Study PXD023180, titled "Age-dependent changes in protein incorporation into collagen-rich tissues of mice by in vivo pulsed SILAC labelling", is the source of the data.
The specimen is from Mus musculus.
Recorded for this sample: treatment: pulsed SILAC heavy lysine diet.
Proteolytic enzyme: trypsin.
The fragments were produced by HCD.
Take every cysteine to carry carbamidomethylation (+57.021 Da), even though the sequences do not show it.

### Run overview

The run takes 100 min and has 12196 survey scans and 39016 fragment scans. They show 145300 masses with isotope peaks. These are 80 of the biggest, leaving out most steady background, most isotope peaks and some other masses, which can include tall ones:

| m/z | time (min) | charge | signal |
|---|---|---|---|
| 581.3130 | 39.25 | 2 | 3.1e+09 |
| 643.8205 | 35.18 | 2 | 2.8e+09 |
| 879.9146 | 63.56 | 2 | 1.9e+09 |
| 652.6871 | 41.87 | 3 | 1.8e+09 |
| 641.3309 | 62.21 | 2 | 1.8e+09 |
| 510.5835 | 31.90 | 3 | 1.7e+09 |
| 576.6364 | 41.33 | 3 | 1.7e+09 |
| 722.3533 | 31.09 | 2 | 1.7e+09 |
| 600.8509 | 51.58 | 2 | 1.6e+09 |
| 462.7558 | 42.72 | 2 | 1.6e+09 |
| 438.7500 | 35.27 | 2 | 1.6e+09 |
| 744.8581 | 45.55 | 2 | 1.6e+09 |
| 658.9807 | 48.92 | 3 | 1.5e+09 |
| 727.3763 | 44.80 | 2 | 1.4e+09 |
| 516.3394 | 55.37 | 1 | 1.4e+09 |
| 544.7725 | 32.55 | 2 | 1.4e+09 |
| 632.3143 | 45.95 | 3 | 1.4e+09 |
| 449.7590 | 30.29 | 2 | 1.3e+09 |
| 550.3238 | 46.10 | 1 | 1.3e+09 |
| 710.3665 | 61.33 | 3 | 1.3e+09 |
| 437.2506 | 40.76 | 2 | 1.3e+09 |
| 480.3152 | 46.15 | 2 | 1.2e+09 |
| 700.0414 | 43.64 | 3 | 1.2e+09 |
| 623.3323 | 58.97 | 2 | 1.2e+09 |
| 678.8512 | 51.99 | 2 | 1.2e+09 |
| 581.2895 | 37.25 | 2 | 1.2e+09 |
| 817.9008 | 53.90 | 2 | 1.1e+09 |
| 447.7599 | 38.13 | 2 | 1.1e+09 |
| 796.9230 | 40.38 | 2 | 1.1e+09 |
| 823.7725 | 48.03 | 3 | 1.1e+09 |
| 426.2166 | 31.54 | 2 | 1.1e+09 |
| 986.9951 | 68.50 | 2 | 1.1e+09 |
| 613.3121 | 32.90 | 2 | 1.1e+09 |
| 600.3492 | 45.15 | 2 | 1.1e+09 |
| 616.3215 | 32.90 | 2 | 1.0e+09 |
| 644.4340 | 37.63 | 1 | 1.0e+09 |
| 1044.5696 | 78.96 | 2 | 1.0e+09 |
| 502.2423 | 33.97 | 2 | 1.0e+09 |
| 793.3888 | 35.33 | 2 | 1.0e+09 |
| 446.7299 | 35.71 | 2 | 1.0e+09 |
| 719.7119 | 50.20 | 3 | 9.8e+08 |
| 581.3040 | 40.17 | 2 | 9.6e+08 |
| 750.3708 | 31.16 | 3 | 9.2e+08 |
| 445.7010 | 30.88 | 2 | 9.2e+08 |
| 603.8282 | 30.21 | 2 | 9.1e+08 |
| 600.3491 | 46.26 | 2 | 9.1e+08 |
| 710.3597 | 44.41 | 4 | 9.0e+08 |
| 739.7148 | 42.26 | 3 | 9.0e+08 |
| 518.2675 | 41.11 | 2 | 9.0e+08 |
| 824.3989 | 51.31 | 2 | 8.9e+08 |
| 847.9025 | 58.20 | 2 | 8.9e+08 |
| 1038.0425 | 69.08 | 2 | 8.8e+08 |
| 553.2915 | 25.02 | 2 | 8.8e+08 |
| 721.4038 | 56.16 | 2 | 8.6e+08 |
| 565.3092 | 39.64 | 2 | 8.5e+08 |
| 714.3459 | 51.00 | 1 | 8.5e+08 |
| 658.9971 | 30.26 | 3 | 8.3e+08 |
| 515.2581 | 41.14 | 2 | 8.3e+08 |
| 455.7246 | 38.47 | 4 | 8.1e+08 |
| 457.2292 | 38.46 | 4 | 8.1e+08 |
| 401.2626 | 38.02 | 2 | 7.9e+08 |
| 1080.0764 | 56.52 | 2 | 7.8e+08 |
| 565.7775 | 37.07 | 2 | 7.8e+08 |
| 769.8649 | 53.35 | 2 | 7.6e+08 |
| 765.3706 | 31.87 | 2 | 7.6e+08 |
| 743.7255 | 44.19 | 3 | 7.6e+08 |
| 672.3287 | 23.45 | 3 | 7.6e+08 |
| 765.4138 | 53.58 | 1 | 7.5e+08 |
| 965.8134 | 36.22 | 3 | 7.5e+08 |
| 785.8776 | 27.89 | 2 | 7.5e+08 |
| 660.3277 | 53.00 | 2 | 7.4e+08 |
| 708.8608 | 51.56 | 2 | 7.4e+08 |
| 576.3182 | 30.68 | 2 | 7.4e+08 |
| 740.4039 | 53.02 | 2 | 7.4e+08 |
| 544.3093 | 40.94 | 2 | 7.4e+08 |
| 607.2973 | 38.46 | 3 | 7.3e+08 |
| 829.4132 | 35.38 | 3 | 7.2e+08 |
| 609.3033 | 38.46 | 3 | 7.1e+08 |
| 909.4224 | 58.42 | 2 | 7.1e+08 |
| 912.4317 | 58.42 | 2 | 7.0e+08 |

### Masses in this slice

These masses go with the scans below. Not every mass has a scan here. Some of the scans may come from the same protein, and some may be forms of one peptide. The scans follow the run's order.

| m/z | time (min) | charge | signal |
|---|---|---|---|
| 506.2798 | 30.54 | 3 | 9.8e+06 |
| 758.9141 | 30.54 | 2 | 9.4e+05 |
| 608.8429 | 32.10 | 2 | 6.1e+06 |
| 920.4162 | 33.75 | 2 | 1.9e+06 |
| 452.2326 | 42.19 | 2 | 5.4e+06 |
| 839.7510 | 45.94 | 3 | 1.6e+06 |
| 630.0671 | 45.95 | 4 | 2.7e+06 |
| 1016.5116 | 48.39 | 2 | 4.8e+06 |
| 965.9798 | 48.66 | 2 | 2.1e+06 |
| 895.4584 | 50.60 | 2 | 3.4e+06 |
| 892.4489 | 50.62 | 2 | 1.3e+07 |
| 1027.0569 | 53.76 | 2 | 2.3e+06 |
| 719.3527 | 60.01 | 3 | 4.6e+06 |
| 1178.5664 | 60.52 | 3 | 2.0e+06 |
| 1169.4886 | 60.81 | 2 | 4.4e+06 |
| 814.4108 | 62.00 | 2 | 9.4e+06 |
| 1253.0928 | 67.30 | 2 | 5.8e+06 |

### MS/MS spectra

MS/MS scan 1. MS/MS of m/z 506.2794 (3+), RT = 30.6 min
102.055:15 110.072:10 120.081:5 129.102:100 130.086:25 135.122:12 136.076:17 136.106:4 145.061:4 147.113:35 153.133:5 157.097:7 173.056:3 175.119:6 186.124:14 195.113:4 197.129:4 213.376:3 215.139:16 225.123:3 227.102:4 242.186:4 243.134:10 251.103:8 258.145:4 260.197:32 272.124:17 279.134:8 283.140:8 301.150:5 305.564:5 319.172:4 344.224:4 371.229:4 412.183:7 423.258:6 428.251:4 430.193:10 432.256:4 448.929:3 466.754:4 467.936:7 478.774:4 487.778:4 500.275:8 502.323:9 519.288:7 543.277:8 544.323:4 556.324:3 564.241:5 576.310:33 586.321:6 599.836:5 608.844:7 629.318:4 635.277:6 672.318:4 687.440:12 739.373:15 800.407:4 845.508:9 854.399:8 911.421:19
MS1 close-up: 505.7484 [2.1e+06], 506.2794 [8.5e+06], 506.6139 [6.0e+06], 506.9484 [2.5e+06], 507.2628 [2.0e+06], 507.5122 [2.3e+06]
What each peak is:
147.113 → y1 +K
260.197 → y2 +I
502.323 → y4 +LE
687.440 → y6 +GK
344.224 → y6^2
845.508 → y8 +GT
423.258 → y8^2
487.778 → y9^2 +E
544.323 → y10^2 +L
608.844 → y11^2 +E
448.929 → y12^3 +K
467.936 → y13^3 +G
173.056 → b2 +DG
301.150 → b3 +K
430.193 → b4 +E
543.277 → b5 +L
672.318 → b6 +E
629.318 → b12^2
129.102 → y1-18
130.086 → y1-17
242.186 → y2-18
371.229 → y3-18
478.774 → y9-18^2
599.836 → y11-18^2
283.140 → b3-18
412.183 → b4-18
145.061 → a2
500.275 → precursor-18^3
428.251 → int GKEL
102.055 → immonium E
Match: DGKELEGTGKLEIK 0.99
From: Titin (Ttn, A2ASS6)

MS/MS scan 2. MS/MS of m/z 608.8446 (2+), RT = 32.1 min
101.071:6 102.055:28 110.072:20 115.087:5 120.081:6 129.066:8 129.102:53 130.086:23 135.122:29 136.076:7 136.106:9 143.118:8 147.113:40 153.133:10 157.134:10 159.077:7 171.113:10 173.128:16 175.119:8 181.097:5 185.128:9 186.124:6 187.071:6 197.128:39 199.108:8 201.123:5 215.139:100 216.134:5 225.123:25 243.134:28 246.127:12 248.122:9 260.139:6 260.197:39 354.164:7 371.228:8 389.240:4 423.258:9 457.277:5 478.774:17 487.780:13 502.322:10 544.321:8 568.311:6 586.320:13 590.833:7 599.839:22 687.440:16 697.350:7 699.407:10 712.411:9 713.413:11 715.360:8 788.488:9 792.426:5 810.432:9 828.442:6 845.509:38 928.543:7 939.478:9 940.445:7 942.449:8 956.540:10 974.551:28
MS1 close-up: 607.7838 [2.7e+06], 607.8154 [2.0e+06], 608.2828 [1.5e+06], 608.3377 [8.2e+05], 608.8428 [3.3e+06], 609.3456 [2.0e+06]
Against scan 1, the neutral mass is about 300.14 Da lighter. The peaks in common include scan 1's y1, y2, y4, y6, y8, y8^2, y9^2 and y10^2. Shifted by that mass: that scan's b5 to 243.134 (b2 here).
What each peak is:
147.113 → y1 +K
260.197 → y2 +I
389.240 → y3 +E
502.322 → y4 +L
687.440 → y6 +GK
788.488 → y7 +T
845.509 → y8 +G
423.258 → y8^2
974.551 → y9 +E
487.780 → y9^2
544.321 → y10^2 +L
243.134 → b2 +EL
715.360 → b7
828.442 → b8 +L
129.102 → y1-18
130.086 → y1-17
371.228 → y3-18
956.540 → y9-18
478.774 → y9-18^2
225.123 → b2-18
354.164 → b3-18
697.350 → b7-18
810.432 → b8-18
939.478 → b9-18
102.055 → a1
215.139 → a2
599.839 → precursor-18^2
159.077 → int GT
186.124 → int GK
187.071 → int EG
Match: ELEGTGKLEIK 0.99
From: Titin (Ttn, A2ASS6)

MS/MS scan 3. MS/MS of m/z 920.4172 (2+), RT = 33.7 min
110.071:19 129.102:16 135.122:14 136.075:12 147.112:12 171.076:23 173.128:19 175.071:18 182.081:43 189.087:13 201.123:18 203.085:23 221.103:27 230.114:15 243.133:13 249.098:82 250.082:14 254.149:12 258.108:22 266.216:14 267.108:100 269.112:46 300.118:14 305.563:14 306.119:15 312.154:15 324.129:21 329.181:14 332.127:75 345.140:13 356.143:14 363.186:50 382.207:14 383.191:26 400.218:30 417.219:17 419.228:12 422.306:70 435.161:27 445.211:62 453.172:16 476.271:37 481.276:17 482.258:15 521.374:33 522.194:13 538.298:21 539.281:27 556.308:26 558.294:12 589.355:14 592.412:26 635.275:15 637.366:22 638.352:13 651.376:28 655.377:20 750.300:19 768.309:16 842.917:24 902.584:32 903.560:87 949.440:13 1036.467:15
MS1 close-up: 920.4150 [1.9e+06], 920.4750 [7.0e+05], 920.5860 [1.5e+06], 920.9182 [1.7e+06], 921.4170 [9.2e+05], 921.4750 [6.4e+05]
What each peak is:
182.081 → y1 +Y
269.112 → y2 +S
356.143 → y3 +S
267.108 → b2 +EH
324.129 → b3 +G
453.172 → b4 +E
768.309 → b7 +SLD
249.098 → b2-18
306.119 → b3-18
435.161 → b4-18
522.194 → b5-18
635.275 → b6-18
750.300 → b7-18
949.440 → b9-18
1036.467 → b10-18
110.071 → immonium H
136.075 → immonium Y
Match: EHGESLDKASIESTSSY 0.90
From: Titin (Ttn, A2ASS6)

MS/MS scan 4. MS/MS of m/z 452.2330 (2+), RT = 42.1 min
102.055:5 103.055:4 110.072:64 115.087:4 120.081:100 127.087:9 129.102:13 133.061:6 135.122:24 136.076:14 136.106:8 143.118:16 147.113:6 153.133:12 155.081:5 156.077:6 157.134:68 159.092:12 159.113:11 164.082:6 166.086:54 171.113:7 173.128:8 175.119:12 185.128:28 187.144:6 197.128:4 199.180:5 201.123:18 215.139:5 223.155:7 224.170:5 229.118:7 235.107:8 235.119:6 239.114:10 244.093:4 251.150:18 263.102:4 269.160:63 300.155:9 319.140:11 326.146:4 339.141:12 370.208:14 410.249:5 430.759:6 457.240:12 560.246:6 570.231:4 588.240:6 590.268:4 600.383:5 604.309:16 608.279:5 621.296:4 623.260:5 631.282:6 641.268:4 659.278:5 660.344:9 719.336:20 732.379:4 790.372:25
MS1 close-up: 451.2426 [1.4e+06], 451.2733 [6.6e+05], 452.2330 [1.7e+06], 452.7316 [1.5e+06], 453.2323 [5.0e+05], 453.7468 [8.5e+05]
What each peak is:
269.160 → y2 +HL
370.208 → y3 +T
457.240 → y4 +S
604.309 → y5 +F
719.336 → y6 +D
790.372 → y7 +A
185.128 → b2 +IA
300.155 → b3 +D
251.150 → y2-18
157.134 → a2
235.107 → int FS
239.114 → int TH
263.102 → int DF
326.146 → int STH
110.072 → immonium H
120.081 → immonium F
Match: IADFSTHL 0.99
From: Titin (Ttn, A2ASS6)

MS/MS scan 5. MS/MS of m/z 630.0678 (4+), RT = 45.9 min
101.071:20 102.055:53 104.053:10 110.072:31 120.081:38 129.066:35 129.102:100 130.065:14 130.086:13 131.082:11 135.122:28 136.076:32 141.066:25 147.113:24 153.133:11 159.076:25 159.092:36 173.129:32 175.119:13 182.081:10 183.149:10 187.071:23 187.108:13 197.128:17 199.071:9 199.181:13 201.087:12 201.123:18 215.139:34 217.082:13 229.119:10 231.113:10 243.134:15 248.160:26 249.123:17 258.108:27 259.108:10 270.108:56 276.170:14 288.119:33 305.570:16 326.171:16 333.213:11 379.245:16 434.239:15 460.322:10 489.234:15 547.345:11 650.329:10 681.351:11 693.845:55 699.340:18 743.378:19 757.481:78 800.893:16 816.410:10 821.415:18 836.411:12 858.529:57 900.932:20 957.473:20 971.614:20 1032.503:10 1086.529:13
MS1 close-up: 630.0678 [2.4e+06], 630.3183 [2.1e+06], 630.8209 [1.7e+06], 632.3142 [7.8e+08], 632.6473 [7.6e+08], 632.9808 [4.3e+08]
What each peak is:
147.113 → y1 +K
248.160 → y2 +T
434.239 → y3 +W
1086.529 → y9
650.329 → y11^2 +GR
693.845 → y12^2 +S
743.378 → y13^2 +V
800.893 → y14^2 +D
836.411 → y15^2 +A
900.932 → y16^2 +E
957.473 → y17^2 +L
681.351 → y18^3 +K
129.066 → b2 +AG
258.108 → b3 +E
1032.503 → b10
129.102 → y1-18
130.086 → y1-17
101.071 → a2
102.055 → immonium E
104.053 → immonium M
120.081 → immonium F
159.092 → immonium W
Match: AGEAFKLEADVSGRPPPTMEWTK 0.99
From: Titin (Ttn, A2ASS6)

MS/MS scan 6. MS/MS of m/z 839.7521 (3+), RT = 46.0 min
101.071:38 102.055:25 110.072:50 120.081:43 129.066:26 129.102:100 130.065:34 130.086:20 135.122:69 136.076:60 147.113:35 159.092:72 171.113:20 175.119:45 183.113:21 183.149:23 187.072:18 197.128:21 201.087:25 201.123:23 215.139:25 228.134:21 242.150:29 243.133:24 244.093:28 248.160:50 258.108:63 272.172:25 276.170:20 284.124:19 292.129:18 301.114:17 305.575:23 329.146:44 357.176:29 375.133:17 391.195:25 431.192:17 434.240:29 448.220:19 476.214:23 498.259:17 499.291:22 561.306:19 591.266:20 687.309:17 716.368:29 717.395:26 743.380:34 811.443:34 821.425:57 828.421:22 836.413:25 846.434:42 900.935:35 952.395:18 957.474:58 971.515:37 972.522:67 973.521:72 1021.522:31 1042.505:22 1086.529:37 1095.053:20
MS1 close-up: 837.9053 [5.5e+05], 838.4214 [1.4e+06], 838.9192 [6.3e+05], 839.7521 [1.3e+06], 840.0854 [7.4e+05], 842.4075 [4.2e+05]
Same neutral mass as scan 5, at another charge and at about the same time. Shared peaks include scan 5's y1, y2, y3, y9, y13^2, y15^2, y16^2 and y17^2.
What each peak is:
147.113 → y1 +K
248.160 → y2 +T
434.240 → y3 +W
1086.529 → y9
743.380 → y13^2
836.413 → y15^2 +AD
900.935 → y16^2 +E
957.474 → y17^2 +L
1021.522 → y18^2 +K
1095.053 → y19^2 +F
129.066 → b2 +AG
258.108 → b3 +E
329.146 → b4 +A
476.214 → b5 +F
717.395 → b7 +KL
846.434 → b8 +E
716.368 → b14^2
1042.505 → b20^2
129.102 → y1-18
130.086 → y1-17
828.421 → b8-18
101.071 → a2
448.220 → a5
102.055 → immonium E
120.081 → immonium F
159.092 → immonium W
Match: AGEAFKLEADVSGRPPPTMEWTK 0.99
From: Titin (Ttn, A2ASS6)

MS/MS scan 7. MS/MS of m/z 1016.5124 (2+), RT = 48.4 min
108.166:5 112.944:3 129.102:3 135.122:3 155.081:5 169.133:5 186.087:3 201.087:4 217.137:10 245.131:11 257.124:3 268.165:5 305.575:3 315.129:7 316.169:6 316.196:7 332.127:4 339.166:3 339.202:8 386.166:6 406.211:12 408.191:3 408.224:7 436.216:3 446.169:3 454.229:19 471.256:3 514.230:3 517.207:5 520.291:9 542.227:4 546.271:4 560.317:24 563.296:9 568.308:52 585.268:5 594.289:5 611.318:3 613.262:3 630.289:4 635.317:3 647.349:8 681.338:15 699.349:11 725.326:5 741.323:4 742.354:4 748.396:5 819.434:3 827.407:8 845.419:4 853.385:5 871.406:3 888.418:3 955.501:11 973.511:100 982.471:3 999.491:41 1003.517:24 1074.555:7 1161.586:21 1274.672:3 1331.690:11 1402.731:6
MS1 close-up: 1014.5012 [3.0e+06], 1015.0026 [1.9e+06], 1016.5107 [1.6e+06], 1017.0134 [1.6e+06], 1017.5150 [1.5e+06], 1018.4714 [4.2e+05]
What each peak is:
316.196 → y2 +YK[+6.0201]
560.317 → y4 +PF
647.349 → y5 +S
748.396 → y6 +T
819.434 → y7 +A
1003.517 → y9 +PS
1074.555 → y10 +A
1161.586 → y11 +S
1274.672 → y12 +I
1331.690 → y13 +G
1402.731 → y14 +A
245.131 → b2 +IM
316.169 → b3 +A
630.289 → b6 +ENA
135.122 → y1-18
542.227 → b5-17
613.262 → b6-17
741.323 → b8-17
217.137 → a2
257.124 → int NAA
315.129 → int AEN
332.127 → int MAE
386.166 → int AENA
408.191 → int PFY
446.169 → int MAEN
Match: IMAENAAGISAPSATSPFYK[+6.0201] 0.99
From: Titin (Ttn, A2ASS6)

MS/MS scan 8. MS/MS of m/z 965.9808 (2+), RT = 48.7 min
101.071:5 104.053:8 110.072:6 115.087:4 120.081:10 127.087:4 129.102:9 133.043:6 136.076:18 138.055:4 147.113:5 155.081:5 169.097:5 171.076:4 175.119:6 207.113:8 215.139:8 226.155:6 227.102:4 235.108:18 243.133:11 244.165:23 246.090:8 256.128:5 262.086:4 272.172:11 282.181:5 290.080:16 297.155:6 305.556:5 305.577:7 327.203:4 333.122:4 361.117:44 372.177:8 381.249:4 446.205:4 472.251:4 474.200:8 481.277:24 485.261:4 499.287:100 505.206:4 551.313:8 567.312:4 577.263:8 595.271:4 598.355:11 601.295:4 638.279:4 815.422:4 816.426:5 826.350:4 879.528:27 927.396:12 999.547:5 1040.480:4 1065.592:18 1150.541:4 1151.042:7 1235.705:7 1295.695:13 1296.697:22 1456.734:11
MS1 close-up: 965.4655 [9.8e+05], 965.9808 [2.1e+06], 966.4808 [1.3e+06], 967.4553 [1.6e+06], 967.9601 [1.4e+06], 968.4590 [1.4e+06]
What each peak is:
147.113 → y1 +K
244.165 → y2 +P
499.287 → y5 +PGT
598.355 → y6 +V
879.528 → y9 +PAL
1065.592 → y11 +GE
1235.705 → y13 +GL
235.108 → b2 +YA
129.102 → y1-18
226.155 → y2-18
327.203 → y3-18
481.277 → y5-18
207.113 → a2
127.087 → int PG-28
155.081 → int PG
169.097 → int PA
227.102 → int EP
246.090 → int MN
256.128 → int PGT
282.181 → int PAL
333.122 → int MNS
381.249 → int PALV
104.053 → immonium M
136.076 → immonium Y
Match: YAMNSEGLGEPALVPGTPK 0.90
From: Titin (Ttn, A2ASS6)

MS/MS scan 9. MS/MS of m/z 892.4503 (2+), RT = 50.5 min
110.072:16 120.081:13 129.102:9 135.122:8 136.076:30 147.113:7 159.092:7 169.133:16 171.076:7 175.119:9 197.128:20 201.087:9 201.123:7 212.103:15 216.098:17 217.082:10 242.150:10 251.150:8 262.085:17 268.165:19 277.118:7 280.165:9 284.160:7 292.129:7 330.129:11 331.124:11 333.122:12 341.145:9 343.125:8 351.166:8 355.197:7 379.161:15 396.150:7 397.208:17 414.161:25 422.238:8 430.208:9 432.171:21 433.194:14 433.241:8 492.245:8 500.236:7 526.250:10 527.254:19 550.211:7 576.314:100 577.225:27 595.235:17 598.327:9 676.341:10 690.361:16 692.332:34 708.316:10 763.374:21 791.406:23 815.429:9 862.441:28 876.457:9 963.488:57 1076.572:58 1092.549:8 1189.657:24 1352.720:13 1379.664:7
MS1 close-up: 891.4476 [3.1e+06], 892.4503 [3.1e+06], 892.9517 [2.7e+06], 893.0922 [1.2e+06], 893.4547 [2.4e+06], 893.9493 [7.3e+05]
What each peak is:
147.113 → y1 +K
422.238 → y4 +GFA
576.314 → y6 +PG
690.361 → y7 +N
791.406 → y8 +T
862.441 → y9 +A
963.488 → y10 +T
1076.572 → y11 +L
1189.657 → y12 +I
1352.720 → y13 +Y
217.082 → b2 +TD
432.171 → b5 +SGA
595.235 → b6 +Y
708.316 → b7 +I
129.102 → y1-18
201.123 → y2-17
343.125 → b4-18
414.161 → b5-18
577.225 → b6-18
212.103 → int NP
216.098 → int TN
292.129 → int GAY
331.124 → int DSGA
379.161 → int SGAY
430.208 → int PGGFA
120.081 → immonium F
136.076 → immonium Y
Match: TDSGAYILTATNPGGFAK 0.99
From: Titin (Ttn, A2ASS6)

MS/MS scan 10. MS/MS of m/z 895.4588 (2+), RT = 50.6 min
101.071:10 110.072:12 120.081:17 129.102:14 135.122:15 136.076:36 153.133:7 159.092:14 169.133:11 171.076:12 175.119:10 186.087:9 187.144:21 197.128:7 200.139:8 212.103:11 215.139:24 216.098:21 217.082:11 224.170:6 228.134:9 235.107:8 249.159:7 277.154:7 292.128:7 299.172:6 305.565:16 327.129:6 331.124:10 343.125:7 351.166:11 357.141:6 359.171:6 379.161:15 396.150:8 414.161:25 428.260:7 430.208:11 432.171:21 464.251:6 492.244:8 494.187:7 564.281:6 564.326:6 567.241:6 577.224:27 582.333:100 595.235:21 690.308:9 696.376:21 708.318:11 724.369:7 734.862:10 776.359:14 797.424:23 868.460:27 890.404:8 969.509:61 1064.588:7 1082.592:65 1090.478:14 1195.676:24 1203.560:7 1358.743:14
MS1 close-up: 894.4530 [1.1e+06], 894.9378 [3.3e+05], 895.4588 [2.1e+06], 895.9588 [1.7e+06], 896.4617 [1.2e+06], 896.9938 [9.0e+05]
Against scan 9, this peptide measures about 6.02 Da heavier. The peaks in common include scan 9's b2, b5, b6 and b7. Shifted by that mass: that scan's y1 to 153.133, y4 to 428.260, y6 to 582.333, y7 to 696.376, y8 to 797.424.
What each peak is:
153.133 → y1 +K[+6.0201]
224.170 → y2 +A
428.260 → y4 +GF
582.333 → y6 +PG
696.376 → y7 +N
797.424 → y8 +T
868.460 → y9 +A
969.509 → y10 +T
1082.592 → y11 +L
1195.676 → y12 +I
1358.743 → y13 +Y
217.082 → b2 +TD
432.171 → b5 +SGA
595.235 → b6 +Y
708.318 → b7 +I
135.122 → y1-18
1064.588 → y11-18
343.125 → b4-18
414.161 → b5-18
577.224 → b6-18
690.308 → b7-18
567.241 → a6
187.144 → int LT-28
197.128 → int LT-18
212.103 → int NP
215.139 → int LT
216.098 → int TN
235.107 → int AY
249.159 → int YI-28
277.154 → int YI
292.128 → int GAY
331.124 → int DSGA
359.171 → int PGGF
379.161 → int SGAY
430.208 → int PGGFA
120.081 → immonium F
136.076 → immonium Y
Match: TDSGAYILTATNPGGFAK[+6.0201] 0.99
From: Titin (Ttn, A2ASS6)

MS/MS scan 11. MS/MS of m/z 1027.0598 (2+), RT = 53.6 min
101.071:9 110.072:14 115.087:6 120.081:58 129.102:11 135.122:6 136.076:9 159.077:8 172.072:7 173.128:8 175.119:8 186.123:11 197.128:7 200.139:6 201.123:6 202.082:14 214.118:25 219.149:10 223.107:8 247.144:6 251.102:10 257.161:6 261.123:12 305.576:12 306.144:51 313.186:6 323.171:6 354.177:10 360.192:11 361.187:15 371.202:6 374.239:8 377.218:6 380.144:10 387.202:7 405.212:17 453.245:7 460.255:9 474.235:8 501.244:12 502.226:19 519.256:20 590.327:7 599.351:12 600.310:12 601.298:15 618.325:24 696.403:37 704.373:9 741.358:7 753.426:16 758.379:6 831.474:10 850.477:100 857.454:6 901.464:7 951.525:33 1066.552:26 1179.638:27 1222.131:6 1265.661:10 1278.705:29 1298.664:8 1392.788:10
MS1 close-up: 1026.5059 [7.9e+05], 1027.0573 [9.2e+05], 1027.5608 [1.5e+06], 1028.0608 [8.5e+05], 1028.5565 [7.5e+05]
What each peak is:
374.239 → y3 +NLK
599.351 → y5 +PQ
696.403 → y6 +P
753.426 → y7 +G
850.477 → y8 +P
951.525 → y9 +T
1066.552 → y10 +D
1179.638 → y11 +L
590.327 → y11^2
1278.705 → y12 +V
159.077 → b2 +SA
306.144 → b3 +F
405.212 → b4 +V
519.256 → b5 +N
618.325 → b6 +V
129.102 → y1-18
387.202 → b4-18
501.244 → b5-18
502.226 → b5-17
600.310 → b6-18
601.298 → b6-17
377.218 → a4
186.123 → int VN-28
214.118 → int VN
219.149 → int FV-28
247.144 → int FV
313.186 → int VNV
323.171 → int PPQ
361.187 → int FVN
453.245 → int PQNL
460.255 → int FVNV
101.071 → immonium Q
120.081 → immonium F
Match: SAFVNVRVLDTPGPPQNLK as its M+1 isotope 0.75 or SAFVN[+0.9840]VRVLDTPGPPQNLK 0.10
A deamidated peptide is hard to tell from a heavier isotope of the unmodified one.
From: Titin (Ttn, A2ASS6)

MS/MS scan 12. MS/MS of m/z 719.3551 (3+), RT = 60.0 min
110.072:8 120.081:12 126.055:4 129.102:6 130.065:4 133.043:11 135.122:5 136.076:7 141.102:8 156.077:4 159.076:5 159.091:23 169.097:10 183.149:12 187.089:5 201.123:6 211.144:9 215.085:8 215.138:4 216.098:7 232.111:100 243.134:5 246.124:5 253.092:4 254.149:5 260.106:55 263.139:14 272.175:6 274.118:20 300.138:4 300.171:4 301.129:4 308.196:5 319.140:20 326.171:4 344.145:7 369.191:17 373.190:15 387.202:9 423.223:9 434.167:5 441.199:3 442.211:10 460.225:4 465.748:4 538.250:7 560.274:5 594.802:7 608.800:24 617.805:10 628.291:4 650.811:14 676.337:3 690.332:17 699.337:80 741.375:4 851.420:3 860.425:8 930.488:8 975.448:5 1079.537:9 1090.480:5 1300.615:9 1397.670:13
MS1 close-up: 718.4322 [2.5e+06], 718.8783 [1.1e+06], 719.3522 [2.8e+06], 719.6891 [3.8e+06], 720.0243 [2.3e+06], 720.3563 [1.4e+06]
What each peak is:
319.140 → y2 +HY
434.167 → y3 +D
860.425 → y8
975.448 → y9 +D
1090.480 → y10 +D
1300.615 → y12 +PL
650.811 → y12^2
1397.670 → y13 +P
699.337 → y13^2
260.106 → b2 +CV
373.190 → b3 +L
460.225 → b4 +S
301.129 → y2-18
690.332 → y13-18^2
442.211 → b4-18
628.291 → b5-18
741.375 → b6-18
133.043 → a1
232.111 → a2
183.149 → int LP-28
201.123 → int LS
211.144 → int LP
246.124 → int SW-28
253.092 → int DH
272.175 → int WL-28
274.118 → int SW
300.171 → int WL
308.196 → int LPP
326.171 → int PLD
344.145 → int LDD
369.191 → int LSW-18
387.202 → int LSW
423.223 → int PPLD
441.199 → int PLDD
538.250 → int PPLDD
110.072 → immonium H
136.076 → immonium Y
159.091 → immonium W
Match: CVLSWLPPLDDGGAKIDHY 0.99
From: Titin (Ttn, A2ASS6)

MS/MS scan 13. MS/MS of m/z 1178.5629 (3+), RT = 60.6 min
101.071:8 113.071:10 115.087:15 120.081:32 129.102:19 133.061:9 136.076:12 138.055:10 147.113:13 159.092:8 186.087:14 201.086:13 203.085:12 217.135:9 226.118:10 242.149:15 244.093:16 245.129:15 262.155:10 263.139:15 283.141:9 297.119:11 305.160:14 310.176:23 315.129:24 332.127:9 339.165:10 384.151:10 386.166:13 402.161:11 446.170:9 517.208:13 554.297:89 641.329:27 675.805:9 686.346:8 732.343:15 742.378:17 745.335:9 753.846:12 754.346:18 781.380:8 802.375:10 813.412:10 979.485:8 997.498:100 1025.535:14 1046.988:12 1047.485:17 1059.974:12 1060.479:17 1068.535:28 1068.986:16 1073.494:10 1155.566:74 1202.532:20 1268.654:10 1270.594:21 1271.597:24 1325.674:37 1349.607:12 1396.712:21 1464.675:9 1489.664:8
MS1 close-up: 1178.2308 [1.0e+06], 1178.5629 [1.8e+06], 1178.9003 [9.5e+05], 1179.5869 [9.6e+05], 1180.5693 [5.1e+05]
What each peak is:
147.113 → y1 +K
310.176 → y2 +Y
554.297 → y4 +PF
641.329 → y5 +S
742.378 → y6 +T
813.412 → y7 +A
997.498 → y9 +PS
1068.535 → y10 +A
1155.566 → y11 +S
1268.654 → y12 +I
1325.674 → y13 +G
1396.712 → y14 +A
781.380 → b8
1073.494 → b10 +EY
1202.532 → b11 +E
1349.607 → b12 +F
129.102 → y1-18
979.485 → y9-18
1464.675 → y27-17^2
226.118 → b3-18
1059.974 → b19-17^2
201.086 → int AE
203.085 → int MA
217.135 → int PF-28
242.149 → int AGI
245.129 → int PF
315.129 → int N[+0.9840]AAG
332.127 → int MAE
120.081 → immonium F
136.076 → immonium Y
1060.479 → b19-17^2 iso1
Match: VSGLTEGHEYEFRIMAEN[+0.9840]AAGISAPSATSPFYK as its M+2 isotope 0.80 or VSGLTEGHEYEFRIMAENAAGISAPSATSPFYK as its M+3 isotope 0.10
A deamidated peptide is hard to tell from a heavier isotope of the unmodified one.
From: Titin (Ttn, A2ASS6)

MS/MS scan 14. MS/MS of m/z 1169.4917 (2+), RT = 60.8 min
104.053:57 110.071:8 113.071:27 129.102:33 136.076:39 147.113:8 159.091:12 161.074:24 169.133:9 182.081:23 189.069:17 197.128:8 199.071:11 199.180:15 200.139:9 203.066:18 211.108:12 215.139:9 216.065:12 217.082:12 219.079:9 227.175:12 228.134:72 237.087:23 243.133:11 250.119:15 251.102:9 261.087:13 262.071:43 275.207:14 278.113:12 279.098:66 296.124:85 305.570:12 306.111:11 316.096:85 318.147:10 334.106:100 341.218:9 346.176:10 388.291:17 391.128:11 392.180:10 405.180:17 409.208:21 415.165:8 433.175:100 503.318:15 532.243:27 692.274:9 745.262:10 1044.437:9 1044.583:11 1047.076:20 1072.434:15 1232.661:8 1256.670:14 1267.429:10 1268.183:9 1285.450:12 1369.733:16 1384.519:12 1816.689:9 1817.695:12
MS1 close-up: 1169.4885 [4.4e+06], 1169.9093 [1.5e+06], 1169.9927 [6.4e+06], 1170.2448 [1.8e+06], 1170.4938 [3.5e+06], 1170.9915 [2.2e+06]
What each peak is:
182.081 → y1 +Y
296.124 → y2 +N
409.208 → y3 +I
203.066 → b2 +DS
334.106 → b3 +M
433.175 → b4 +V
532.243 → b5 +V
692.274 → b6 +C
1072.434 → b9 +WGH
1816.689 → b17
278.113 → y2-18
279.098 → y2-17
392.180 → y3-17
316.096 → b3-18
415.165 → b4-18
306.111 → a3
405.180 → a4
1044.437 → a9
199.071 → int SE-18
199.180 → int II-28
200.139 → int IN-28
215.139 → int EI-28
217.082 → int SE
219.079 → int SM
227.175 → int II
228.134 → int IN
243.133 → int EI
318.147 → int SMV
341.218 → int IIN
104.053 → immonium M
110.071 → immonium H
136.076 → immonium Y
159.091 → immonium W
1817.695 → b17 iso1
Match: DSMVVCWGHPDSDGGSEIINY 0.99
From: Titin (Ttn, A2ASS6)

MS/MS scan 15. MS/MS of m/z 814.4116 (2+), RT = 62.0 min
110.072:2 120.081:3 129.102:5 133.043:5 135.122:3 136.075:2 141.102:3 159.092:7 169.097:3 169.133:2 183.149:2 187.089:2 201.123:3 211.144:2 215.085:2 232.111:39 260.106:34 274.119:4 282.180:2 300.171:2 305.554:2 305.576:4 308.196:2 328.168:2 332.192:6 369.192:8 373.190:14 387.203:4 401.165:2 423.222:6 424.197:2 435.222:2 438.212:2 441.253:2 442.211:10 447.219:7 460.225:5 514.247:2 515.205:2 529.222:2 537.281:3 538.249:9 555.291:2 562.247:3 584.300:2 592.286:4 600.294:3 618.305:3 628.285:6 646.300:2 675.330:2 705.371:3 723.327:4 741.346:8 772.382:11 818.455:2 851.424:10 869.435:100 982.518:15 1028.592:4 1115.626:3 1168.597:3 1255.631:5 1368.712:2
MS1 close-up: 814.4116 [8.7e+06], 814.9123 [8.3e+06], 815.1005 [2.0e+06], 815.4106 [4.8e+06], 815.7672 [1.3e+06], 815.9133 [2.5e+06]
Relative to scan 12, this peptide measures about 528.23 Da lighter. Recurring here: scan 12's b2, b3 and b4. Moved by the same mass: that scan's y8 to 332.192 (y4 here), y9 to 447.219 (y5 here), y10 to 562.247 (y6 here), y12 to 772.382 (y8 here), y13 to 869.435 (y9 here).
What each peak is:
332.192 → y4
447.219 → y5 +D
562.247 → y6 +D
675.330 → y7 +L
772.382 → y8 +P
869.435 → y9 +P
435.222 → y9^2
982.518 → y10 +L
1168.597 → y11 +W
1255.631 → y12 +S
1368.712 → y13 +L
260.106 → b2 +CV
373.190 → b3 +L
460.225 → b4 +S
646.300 → b5 +W
129.102 → y1-18
201.123 → y2-17
851.424 → y9-18
442.211 → b4-18
628.285 → b5-18
133.043 → a1
232.111 → a2
618.305 → a5
183.149 → int LP-28
211.144 → int LP
274.119 → int SW
300.171 → int WL
308.196 → int LPP
369.192 → int LSW-18
387.203 → int LSW
401.165 → int LDDG
423.222 → int PPLD
538.249 → int PPLDD
159.092 → immonium W
Match: CVLSWLPPLDDGGAK 0.99
From: Titin (Ttn, A2ASS6)

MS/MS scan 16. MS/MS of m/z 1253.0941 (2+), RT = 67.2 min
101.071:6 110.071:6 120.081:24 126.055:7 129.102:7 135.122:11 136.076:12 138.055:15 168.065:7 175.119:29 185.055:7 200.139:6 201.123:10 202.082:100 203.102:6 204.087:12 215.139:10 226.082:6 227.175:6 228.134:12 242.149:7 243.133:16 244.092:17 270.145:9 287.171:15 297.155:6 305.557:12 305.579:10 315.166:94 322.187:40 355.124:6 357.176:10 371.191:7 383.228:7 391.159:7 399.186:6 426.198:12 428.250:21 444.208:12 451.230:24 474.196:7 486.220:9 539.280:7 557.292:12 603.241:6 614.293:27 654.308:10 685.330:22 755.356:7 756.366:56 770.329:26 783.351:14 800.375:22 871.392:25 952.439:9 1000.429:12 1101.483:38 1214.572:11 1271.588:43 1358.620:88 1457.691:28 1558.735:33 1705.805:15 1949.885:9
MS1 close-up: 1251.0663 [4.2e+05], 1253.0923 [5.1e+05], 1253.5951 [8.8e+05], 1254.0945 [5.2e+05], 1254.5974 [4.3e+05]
What each peak is:
175.119 → y1 +R
322.187 → y2 +F
451.230 → y3 +E
614.293 → y4 +Y
685.330 → y5 +A
756.366 → y6 +A
871.392 → y7 +D
1000.429 → y8 +E
1101.483 → y9 +T
1214.572 → y10 +L
1271.588 → y11 +G
1358.620 → y12 +S
1457.691 → y13 +V
1558.735 → y14 +T
1705.805 → y15 +F
202.082 → b2 +SN
315.166 → b3 +I
428.250 → b4 +L
557.292 → b5 +E
800.375 → b7 +NE
185.055 → b2-17
297.155 → b3-18
539.280 → b5-18
654.308 → b6-17
783.351 → b7-17
287.171 → a3
200.139 → int NI-28
201.123 → int TV
215.139 → int LT
226.082 → int EN-18
227.175 → int IL
228.134 → int NI
243.133 → int LE
244.092 → int EN
357.176 → int LEN
391.159 → int NEF
486.220 → int LENE
120.081 → immonium F
136.076 → immonium Y
Match: SNILENEFTVSGLTEDAAYEFR 0.99
From: Titin (Ttn, A2ASS6)

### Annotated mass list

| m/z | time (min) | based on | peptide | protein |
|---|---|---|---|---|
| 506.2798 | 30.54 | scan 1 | DGKELEGTGKLEIK | Ttn |
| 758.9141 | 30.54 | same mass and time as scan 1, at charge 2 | DGKELEGTGKLEIK | Ttn |
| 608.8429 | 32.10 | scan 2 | ELEGTGKLEIK | Ttn |
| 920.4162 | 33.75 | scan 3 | EHGESLDKASIESTSSY | Ttn |
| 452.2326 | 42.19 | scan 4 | IADFSTHL | Ttn |
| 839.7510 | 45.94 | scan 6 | AGEAFKLEADVSGRPPPTMEWTK | Ttn |
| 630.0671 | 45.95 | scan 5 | AGEAFKLEADVSGRPPPTMEWTK | Ttn |
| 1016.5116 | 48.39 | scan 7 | IMAENAAGISAPSATSPFYK[+6.0201] | Ttn |
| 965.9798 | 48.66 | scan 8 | YAMNSEGLGEPALVPGTPK | Ttn |
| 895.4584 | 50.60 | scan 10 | TDSGAYILTATNPGGFAK[+6.0201] | Ttn |
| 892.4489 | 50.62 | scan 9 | TDSGAYILTATNPGGFAK | Ttn |
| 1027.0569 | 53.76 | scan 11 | SAFVNVRVLDTPGPPQNLK as its M+1 isotope (uncertain) | Ttn |
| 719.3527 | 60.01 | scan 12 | CVLSWLPPLDDGGAKIDHY | Ttn |
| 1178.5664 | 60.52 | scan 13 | VSGLTEGHEYEFRIMAEN[+0.9840]AAGISAPSATSPFYK as its M+2 isotope (uncertain) | Ttn |
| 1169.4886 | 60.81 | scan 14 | DSMVVCWGHPDSDGGSEIINY | Ttn |
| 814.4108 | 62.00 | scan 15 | CVLSWLPPLDDGGAK | Ttn |
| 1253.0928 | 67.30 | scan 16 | SNILENEFTVSGLTEDAAYEFR | Ttn |

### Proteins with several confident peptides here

- Scans 1, 2, 3, 4, 5, 6, 7, 8, 9, 10, 11, 12, 13, 14, 15 and 16: 14 peptides of Titin (Ttn, A2ASS6). These scans cover residues 23198-23219, 23264-23308, 23316-23333, 23361-23379, 23458-23478, 23505-23537, 23621-23639, 23686-23702 and 23730-23748 of its 35213 residues.